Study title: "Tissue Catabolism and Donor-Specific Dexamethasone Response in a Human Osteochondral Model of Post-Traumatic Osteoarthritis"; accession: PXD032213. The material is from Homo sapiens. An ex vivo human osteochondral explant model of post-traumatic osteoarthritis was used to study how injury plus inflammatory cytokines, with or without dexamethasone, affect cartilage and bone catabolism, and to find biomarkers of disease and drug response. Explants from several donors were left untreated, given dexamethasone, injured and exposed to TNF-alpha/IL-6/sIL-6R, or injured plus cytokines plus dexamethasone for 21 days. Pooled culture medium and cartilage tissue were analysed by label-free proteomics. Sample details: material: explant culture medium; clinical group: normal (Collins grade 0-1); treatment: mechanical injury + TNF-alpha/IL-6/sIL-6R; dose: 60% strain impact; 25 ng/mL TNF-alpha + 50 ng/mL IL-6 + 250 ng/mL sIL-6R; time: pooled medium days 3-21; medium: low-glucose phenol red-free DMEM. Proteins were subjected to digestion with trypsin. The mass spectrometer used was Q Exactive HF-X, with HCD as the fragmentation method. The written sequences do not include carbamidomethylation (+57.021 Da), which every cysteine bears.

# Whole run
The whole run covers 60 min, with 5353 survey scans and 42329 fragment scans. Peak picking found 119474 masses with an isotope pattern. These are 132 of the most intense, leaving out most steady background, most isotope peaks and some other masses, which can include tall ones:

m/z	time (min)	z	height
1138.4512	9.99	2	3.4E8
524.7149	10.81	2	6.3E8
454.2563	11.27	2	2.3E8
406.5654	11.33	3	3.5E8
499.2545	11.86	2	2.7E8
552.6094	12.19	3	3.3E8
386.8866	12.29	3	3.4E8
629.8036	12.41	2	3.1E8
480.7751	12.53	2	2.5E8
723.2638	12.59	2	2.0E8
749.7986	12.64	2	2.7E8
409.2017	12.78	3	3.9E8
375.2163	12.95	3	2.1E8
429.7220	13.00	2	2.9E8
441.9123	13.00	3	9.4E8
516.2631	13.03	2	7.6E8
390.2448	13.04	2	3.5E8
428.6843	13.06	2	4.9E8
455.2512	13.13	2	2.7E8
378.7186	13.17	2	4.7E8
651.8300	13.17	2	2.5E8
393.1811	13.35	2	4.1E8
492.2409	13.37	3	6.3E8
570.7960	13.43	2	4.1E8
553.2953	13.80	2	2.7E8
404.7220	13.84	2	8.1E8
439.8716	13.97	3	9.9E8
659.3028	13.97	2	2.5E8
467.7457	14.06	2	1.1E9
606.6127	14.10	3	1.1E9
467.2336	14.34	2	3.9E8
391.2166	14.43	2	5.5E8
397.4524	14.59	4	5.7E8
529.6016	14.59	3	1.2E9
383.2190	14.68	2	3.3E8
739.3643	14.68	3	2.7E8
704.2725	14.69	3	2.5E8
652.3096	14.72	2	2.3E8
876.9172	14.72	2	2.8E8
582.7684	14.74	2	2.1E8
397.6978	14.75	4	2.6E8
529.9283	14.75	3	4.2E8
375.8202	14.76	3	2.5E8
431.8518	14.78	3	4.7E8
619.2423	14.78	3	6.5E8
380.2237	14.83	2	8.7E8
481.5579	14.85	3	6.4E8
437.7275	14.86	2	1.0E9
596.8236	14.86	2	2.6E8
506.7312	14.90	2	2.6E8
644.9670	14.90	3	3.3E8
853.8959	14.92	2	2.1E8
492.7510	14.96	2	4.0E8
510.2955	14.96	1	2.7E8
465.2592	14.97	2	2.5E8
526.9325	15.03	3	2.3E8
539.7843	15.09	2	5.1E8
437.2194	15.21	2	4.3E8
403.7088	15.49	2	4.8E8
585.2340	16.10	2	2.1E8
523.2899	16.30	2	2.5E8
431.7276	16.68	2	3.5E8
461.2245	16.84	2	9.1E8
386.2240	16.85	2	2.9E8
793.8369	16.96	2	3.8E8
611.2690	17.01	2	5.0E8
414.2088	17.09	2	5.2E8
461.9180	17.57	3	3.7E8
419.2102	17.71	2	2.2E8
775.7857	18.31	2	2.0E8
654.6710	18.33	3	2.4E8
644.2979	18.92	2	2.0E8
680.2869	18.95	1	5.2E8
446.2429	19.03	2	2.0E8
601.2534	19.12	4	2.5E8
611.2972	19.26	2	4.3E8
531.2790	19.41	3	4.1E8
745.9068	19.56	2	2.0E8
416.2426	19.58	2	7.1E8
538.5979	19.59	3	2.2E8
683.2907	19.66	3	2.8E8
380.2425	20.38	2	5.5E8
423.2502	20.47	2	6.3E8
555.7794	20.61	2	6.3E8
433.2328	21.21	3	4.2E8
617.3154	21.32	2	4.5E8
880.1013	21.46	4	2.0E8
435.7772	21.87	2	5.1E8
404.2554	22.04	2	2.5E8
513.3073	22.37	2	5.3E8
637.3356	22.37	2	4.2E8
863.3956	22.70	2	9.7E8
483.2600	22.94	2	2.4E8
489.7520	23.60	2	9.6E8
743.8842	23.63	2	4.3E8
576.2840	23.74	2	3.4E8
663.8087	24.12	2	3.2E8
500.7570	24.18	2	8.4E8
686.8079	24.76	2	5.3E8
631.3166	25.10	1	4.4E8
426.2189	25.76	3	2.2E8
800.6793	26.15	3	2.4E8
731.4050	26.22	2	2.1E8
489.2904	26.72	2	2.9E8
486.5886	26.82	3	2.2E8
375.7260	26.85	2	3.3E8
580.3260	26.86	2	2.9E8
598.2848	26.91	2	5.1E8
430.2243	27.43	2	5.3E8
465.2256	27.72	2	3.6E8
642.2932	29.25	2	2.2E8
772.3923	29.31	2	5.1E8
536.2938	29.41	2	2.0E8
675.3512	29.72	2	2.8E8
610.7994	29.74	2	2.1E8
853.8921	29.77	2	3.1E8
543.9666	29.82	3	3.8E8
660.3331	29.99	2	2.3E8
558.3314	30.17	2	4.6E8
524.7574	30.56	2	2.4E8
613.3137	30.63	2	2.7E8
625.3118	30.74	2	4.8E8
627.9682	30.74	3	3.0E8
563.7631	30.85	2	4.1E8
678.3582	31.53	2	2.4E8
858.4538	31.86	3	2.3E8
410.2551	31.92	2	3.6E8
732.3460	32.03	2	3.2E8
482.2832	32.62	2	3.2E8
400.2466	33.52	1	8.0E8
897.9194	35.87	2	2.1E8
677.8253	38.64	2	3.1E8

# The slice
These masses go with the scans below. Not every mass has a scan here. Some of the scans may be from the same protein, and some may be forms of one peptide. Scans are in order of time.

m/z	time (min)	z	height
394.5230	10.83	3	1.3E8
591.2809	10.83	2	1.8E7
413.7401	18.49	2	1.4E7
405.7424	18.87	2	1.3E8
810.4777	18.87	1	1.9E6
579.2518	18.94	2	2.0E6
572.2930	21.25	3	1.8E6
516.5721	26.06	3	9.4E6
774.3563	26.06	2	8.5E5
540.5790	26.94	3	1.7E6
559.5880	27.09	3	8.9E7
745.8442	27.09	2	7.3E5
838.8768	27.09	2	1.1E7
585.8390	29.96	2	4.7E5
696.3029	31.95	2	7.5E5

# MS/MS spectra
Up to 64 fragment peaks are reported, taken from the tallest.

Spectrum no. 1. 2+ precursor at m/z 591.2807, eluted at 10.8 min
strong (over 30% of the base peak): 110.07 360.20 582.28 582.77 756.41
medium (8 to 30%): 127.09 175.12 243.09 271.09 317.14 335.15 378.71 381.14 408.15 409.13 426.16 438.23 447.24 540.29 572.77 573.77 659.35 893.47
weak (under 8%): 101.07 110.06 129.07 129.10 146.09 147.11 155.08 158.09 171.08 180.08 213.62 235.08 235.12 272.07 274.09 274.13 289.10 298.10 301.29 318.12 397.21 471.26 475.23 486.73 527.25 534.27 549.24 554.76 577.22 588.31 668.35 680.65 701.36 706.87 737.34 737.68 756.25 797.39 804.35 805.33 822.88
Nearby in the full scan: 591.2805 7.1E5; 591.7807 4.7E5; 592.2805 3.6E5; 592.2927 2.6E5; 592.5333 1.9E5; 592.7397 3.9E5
Labelled peaks: 101.07 (a1); 110.07 (imm(H)); 158.09 (y1-NH3); 175.12 (y1); 235.12 (int. HP); 271.09 (b2-H2O); 272.07 (b2-NH3); 289.10 (b2); 298.10 (int. CH); 360.20 (y3); 378.71 (y7^2+); 397.21 (int. PALD); 408.15 (b3-H2O); 409.13 (b3-NH3); 426.16 (b3); 438.23 (y8-H2O^2+); 447.24 (y8^2+); 475.23 (y4); 527.25 (y9^2+); 577.22 (b5-NH3); 582.28 (precursor-H2O^2+); 582.77 (precursor-NH3^2+); 588.31 (y5); 659.35 (y6); 756.41 (y7); 804.35 (b7-H2O); 805.33 (b7-NH3); 893.47 (y8)
Likeliest peptide: QCHPALDGQR 0.99
Source protein: Insulin-like growth factor-binding protein 4 (IGFBP4, P22692)

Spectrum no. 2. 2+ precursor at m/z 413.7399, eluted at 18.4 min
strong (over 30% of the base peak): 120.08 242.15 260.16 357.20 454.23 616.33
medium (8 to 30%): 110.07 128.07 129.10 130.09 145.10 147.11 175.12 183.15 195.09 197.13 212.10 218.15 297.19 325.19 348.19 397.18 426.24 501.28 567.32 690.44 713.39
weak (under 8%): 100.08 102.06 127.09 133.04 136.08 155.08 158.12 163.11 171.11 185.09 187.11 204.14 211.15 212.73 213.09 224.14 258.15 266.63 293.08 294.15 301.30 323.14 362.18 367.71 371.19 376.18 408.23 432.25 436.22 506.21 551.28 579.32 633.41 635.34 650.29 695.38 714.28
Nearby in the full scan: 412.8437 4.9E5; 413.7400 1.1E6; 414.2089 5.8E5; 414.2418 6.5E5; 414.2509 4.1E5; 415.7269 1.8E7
Labelled peaks: 102.06 (imm(E)); 129.10 (y1-H2O); 130.09 (y1-NH3); 147.11 (y1); 183.15 (a2); 211.15 (b2); 212.10 (int. PGG); 242.15 (y2-H2O); 260.16 (y2); 297.19 (a4); 325.19 (b4); 348.19 (y7-H2O^2+); 357.20 (y7^2+); 371.19 (y3-H2O); 454.23 (int. PGGLE); 567.32 (b6); 616.33 (y6); 695.38 (y7-H2O); 713.39 (y7)
Likeliest peptide: LPGGLEP(+15.99)K 0.75; else none of these 0.25
Source protein: Insulin-like growth factor-binding protein 4 (IGFBP4, P22692), if the peptide is right

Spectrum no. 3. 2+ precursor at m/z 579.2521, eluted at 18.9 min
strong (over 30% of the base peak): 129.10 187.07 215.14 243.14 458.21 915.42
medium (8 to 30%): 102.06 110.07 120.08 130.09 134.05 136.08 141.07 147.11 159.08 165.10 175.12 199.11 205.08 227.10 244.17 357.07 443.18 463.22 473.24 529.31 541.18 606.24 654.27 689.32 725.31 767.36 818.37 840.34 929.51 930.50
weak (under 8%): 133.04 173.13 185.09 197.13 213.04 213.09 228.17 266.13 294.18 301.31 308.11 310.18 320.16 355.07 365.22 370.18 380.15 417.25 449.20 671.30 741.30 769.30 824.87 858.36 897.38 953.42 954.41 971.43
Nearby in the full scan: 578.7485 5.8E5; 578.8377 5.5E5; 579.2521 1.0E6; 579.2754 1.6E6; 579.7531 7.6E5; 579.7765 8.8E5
Labelled peaks: 102.06 (imm(E)); 110.07 (imm(H)); 133.04 (imm(C(cam))); 134.05 (y1); 159.08 (a2); 187.07 (b2); 205.08 (y2); 725.31 (y6-H2O); 840.34 (b7); 953.42 (b8); 954.41 (y8-NH3); 971.43 (y8)
Likeliest peptide: GELDCHQLAD 0.75; else none of these 0.25
Source protein: Insulin-like growth factor-binding protein 4 (IGFBP4, P22692), if the peptide is right

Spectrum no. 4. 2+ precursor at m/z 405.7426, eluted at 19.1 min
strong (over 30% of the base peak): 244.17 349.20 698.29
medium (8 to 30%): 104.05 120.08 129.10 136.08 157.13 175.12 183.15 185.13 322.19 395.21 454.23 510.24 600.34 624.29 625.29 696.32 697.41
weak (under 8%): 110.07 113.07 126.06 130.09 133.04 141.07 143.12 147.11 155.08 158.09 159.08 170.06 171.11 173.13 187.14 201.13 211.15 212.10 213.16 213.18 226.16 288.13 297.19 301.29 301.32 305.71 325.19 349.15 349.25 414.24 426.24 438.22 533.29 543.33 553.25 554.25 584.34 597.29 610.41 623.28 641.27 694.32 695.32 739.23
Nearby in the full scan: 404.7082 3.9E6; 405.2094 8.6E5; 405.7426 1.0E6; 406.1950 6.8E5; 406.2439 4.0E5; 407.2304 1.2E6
Labelled peaks: 129.10 (y1-H2O); 130.09 (y1-NH3); 147.11 (y1); 183.15 (a2); 211.15 (b2); 212.10 (int. PGG); 226.16 (y2-H2O); 244.17 (y2); 297.19 (a4); 325.19 (b4); 349.20 (y7^2+); 454.23 (int. PGGLE); 600.34 (y6)
Likeliest peptide: LPGGLEPK 0.95
Source protein: Insulin-like growth factor-binding protein 4 (IGFBP4, P22692)
Looks chimeric with: LGMDGYR (2+, m/z 406.20): 171.11 (b2); 175.12 (y1); 395.21 (y3); 510.24 (y4); 641.27 (y5); 698.29 (y6)

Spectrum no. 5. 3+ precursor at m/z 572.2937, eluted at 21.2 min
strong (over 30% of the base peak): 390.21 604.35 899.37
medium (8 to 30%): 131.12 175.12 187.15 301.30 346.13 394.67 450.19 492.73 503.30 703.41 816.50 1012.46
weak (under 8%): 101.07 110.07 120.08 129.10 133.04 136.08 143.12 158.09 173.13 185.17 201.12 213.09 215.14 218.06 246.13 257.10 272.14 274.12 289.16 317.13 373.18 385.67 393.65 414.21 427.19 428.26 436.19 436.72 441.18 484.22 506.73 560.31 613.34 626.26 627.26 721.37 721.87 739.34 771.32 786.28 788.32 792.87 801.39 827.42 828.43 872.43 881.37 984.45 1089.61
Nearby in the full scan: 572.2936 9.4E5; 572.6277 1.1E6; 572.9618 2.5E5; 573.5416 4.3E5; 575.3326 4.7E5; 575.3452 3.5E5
Labelled peaks: 101.07 (imm(Q)); 110.07 (imm(H)); 133.04 (imm(C(cam))); 158.09 (y1-NH3); 173.13 (int. VT-CO); 175.12 (y1); 187.15 (int. TI-CO); 201.12 (int. VT); 215.14 (int. TI); 246.13 (a2); 272.14 (y2-NH3); 274.12 (b2); 289.16 (y2); 373.18 (y3-NH3); 390.21 (y3); 441.18 (b8-H2O^2+); 450.19 (b8^2+); 503.30 (y4); 506.73 (b9^2+); 604.35 (y5); 613.34 (y11^2+); 627.26 (b5); 703.41 (y6); 771.32 (b7); 792.87 (y14-NH3^2+); 801.39 (y14^2+); 816.50 (y7); 881.37 (b8-H2O); 899.37 (b8); 1012.46 (b9)
Likeliest peptide: LCTDHGSQLVTITNR 0.99
Source protein: C-type mannose receptor 2 (MRC2, Q9UBG0)

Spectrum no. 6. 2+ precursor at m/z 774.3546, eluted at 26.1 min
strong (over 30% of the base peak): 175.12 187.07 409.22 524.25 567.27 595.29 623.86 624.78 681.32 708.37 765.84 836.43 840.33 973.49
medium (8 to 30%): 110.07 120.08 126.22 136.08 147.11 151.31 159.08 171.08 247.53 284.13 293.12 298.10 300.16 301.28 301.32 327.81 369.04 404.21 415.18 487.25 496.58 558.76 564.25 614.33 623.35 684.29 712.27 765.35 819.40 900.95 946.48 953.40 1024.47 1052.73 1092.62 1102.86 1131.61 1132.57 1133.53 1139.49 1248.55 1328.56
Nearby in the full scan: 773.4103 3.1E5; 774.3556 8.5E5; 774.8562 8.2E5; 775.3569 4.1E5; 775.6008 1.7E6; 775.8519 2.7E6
Labelled peaks: 110.07 (imm(H)); 120.08 (imm(F)); 159.08 (a2); 175.12 (y1); 187.07 (b2); 298.10 (int. CH); 300.16 (b3); 409.22 (y3); 415.18 (b4); 487.25 (y8^2+); 524.25 (y4); 558.76 (y9-NH3^2+); 567.27 (y9^2+); 595.29 (y5); 624.78 (y10^2+); 681.32 (y11^2+); 708.37 (y6); 712.27 (b6); 765.35 (precursor-H2O^2+); 765.84 (precursor-NH3^2+); 819.40 (y7-NH3); 836.43 (y7); 840.33 (b7); 973.49 (y8); 1024.47 (b9); 1133.53 (y9); 1139.49 (b10); 1248.55 (y10)
Likeliest peptide: GELDCHQLADSFR 0.99
Source protein: Insulin-like growth factor-binding protein 4 (IGFBP4, P22692)

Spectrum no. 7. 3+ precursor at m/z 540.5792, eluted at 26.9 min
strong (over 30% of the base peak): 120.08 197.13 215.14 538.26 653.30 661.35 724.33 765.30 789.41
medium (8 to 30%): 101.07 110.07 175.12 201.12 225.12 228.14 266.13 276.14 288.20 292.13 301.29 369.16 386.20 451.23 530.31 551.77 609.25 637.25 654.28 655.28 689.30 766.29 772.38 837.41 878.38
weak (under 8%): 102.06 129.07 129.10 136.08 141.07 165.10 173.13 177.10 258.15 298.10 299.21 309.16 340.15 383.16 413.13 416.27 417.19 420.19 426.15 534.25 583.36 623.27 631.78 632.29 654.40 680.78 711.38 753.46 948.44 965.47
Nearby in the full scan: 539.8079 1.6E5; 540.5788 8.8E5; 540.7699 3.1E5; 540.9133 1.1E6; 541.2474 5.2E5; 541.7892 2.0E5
Labelled peaks: 101.07 (imm(Q)); 102.06 (a1); 110.07 (imm(H)); 120.08 (imm(F)); 215.14 (a2); 225.12 (b2-H2O); 266.13 (int. HQ); 298.10 (int. CH); 340.15 (b3-H2O); 383.16 (b6-H2O^2+); 413.13 (int. DCH); 426.15 (int. CHQ); 451.23 (y3); 538.26 (y4); 551.77 (y9^2+); 623.27 (y10-NH3^2+); 631.78 (y10^2+); 637.25 (b5-H2O); 653.30 (y5); 680.78 (y11-NH3^2+); 689.30 (y11^2+); 724.33 (y6); 765.30 (b6-H2O); 766.29 (b6-NH3); 837.41 (y7); 878.38 (b7-H2O); 948.44 (y8-NH3); 965.47 (y8)
Likeliest peptide: ELDCHQLADSFRE 0.99
Source protein: Insulin-like growth factor-binding protein 4 (IGFBP4, P22692)

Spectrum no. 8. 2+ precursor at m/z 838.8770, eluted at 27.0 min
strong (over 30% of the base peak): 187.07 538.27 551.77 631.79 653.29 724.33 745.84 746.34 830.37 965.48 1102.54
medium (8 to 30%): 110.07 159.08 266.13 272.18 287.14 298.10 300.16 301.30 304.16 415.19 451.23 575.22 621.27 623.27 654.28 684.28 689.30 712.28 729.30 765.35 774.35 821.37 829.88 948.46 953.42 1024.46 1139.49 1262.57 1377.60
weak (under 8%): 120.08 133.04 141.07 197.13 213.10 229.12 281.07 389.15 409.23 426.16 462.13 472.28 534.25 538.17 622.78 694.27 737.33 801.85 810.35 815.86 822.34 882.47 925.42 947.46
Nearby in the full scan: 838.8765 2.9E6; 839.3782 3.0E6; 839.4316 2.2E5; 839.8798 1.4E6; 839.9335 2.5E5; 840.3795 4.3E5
Against scan 7, this peptide measures about 57.02 Da heavier. Shared peaks include scan 7's y3, y4, y5, y6, y8, y9^2+, y10^2+ and y11^2+.
Labelled peaks: 110.07 (imm(H)); 120.08 (imm(F)); 133.04 (imm(C(cam))); 159.08 (a2); 187.07 (b2); 229.12 (int. LD); 266.13 (int. HQ); 287.14 (y2-NH3); 298.10 (int. CH); 300.16 (b3); 304.16 (y2); 389.15 (int. LDC); 415.19 (b4); 426.16 (int. CHQ); 451.23 (y3); 538.27 (y4); 551.77 (y9^2+); 575.22 (b5); 622.78 (y10-H2O^2+); 623.27 (y10-NH3^2+); 631.79 (y10^2+); 653.29 (y5); 684.28 (a6); 689.30 (y11^2+); 694.27 (b6-H2O); 712.28 (b6); 724.33 (y6); 737.33 (y12-NH3^2+); 745.84 (y12^2+); 746.34 (y12^2+ isotope); 765.35 (b13^2+); 801.85 (y13-NH3^2+); 829.88 (precursor-H2O^2+); 830.37 (precursor-NH3^2+); 947.46 (y8-H2O); 948.46 (y8-NH3); 953.42 (b8); 965.48 (y8); 1024.46 (b9); 1102.54 (y9); 1139.49 (b10); 1262.57 (y10); 1377.60 (y11)
Likeliest peptide: GELDCHQLADSFRE 0.99
Source protein: Insulin-like growth factor-binding protein 4 (IGFBP4, P22692)

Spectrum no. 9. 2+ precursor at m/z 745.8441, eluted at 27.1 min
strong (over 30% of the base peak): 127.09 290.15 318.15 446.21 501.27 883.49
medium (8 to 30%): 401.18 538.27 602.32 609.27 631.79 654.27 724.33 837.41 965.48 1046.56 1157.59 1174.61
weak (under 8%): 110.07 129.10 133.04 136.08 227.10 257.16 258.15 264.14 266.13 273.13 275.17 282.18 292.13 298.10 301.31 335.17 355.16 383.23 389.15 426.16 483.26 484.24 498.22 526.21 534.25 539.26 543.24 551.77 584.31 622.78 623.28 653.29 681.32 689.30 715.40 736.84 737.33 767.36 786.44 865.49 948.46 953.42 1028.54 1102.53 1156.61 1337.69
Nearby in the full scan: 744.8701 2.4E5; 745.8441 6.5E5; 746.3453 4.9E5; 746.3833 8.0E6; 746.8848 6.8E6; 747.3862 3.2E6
Against scan 7, this peptide measures about 129.04 Da lighter. Shared peaks include scan 7's y4, y5, y6, y7, y8, y9^2+, y10^2+ and y11^2+.
Labelled peaks: 110.07 (imm(H)); 133.04 (imm(C(cam))); 389.15 (b3); 426.16 (int. CHQ); 498.22 (a4); 526.21 (b4); 538.27 (y4); 551.77 (y9^2+); 622.78 (y10-H2O^2+); 623.28 (y10-NH3^2+); 631.79 (y10^2+); 653.29 (y5); 654.27 (b5); 689.30 (y11^2+); 724.33 (y6); 736.84 (precursor-H2O^2+); 737.33 (precursor-NH3^2+); 767.36 (b6); 837.41 (y7); 953.42 (b8); 965.48 (y8); 1102.53 (y9)
Likeliest peptide: LDCHQLADSFRE 0.99
Source protein: Insulin-like growth factor-binding protein 4 (IGFBP4, P22692)

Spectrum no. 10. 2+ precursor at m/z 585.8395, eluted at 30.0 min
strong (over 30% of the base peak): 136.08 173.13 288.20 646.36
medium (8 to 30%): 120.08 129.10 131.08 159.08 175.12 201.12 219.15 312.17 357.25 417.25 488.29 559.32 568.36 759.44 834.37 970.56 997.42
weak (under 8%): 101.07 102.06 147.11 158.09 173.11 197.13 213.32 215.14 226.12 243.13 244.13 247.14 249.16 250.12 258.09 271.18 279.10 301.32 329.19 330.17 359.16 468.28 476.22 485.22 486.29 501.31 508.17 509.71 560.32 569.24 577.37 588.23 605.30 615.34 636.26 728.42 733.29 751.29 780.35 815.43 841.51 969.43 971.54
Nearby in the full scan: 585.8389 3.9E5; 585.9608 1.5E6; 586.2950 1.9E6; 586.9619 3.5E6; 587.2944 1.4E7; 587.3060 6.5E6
Labelled peaks: 102.06 (imm(E)); 129.10 (y1-H2O); 147.11 (y1); 173.13 (a2); 201.12 (b2); 330.17 (b3); 357.25 (y3); 468.28 (y4-H2O); 486.29 (y4); 615.34 (y5); 728.42 (y6); 841.51 (y7); 970.56 (y8)
Likeliest peptide: TVELIEEPIK 0.99
Source protein: Beta-mannosidase (MANBA, O00462)

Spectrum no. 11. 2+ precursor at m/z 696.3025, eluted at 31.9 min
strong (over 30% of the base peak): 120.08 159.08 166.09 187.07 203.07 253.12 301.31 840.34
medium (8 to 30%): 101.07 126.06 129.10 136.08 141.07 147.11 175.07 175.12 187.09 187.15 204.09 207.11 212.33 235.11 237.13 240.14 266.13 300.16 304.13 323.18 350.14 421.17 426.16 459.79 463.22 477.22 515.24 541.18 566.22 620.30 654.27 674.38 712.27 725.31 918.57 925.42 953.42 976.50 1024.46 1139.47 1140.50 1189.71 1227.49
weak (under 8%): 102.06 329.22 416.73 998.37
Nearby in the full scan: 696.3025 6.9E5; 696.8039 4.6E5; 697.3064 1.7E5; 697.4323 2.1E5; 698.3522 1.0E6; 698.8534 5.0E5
Against scan 6, this peptide measures about 156.10 Da lighter. The peaks in common include scan 6's b2, b3, b7 and b9. Moved by the same mass: scan 6's y3 to 253.12 (y2 here).
Labelled peaks: 101.07 (imm(Q)); 102.06 (imm(E)); 120.08 (imm(F)); 159.08 (a2); 166.09 (y1); 175.07 (int. DS-CO); 187.07 (b2); 203.07 (int. DS); 235.11 (y2-H2O); 253.12 (y2); 266.13 (int. HQ); 300.16 (b3); 350.14 (y3-H2O); 421.17 (y4-H2O); 426.16 (int. CHQ); 477.22 (b8^2+); 541.18 (int. DCHQ); 840.34 (b7); 925.42 (a8); 953.42 (b8); 1024.46 (b9)
Likeliest peptide: GELDCHQLADSF 0.99
Source protein: Insulin-like growth factor-binding protein 4 (IGFBP4, P22692)

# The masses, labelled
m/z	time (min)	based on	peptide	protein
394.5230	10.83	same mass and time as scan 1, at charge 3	QCHPALDGQR	IGFBP4
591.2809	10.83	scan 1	QCHPALDGQR	IGFBP4
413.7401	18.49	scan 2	LPGGLEP(+15.99)K (uncertain)	IGFBP4, if the peptide is right
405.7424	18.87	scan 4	LPGGLEPK	IGFBP4
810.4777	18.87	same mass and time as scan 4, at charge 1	LPGGLEPK	IGFBP4
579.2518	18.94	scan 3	GELDCHQLAD (uncertain)	IGFBP4, if the peptide is right
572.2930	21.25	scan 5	LCTDHGSQLVTITNR	MRC2
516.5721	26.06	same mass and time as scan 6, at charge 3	GELDCHQLADSFR	IGFBP4
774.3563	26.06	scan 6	GELDCHQLADSFR	IGFBP4
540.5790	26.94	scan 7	ELDCHQLADSFRE	IGFBP4
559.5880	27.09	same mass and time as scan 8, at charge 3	GELDCHQLADSFRE	IGFBP4
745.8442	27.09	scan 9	LDCHQLADSFRE	IGFBP4
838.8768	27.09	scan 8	GELDCHQLADSFRE	IGFBP4
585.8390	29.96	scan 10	TVELIEEPIK	MANBA
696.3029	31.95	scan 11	GELDCHQLADSF	IGFBP4

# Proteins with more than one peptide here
- Scans 1, 4, 6, 7, 8, 9 and 11: 7 peptides of Insulin-like growth factor-binding protein 4 (IGFBP4, P22692). These scans cover residues 214-223 and 237-258 of its 258 residues. Scans 2 and 3 may belong here too.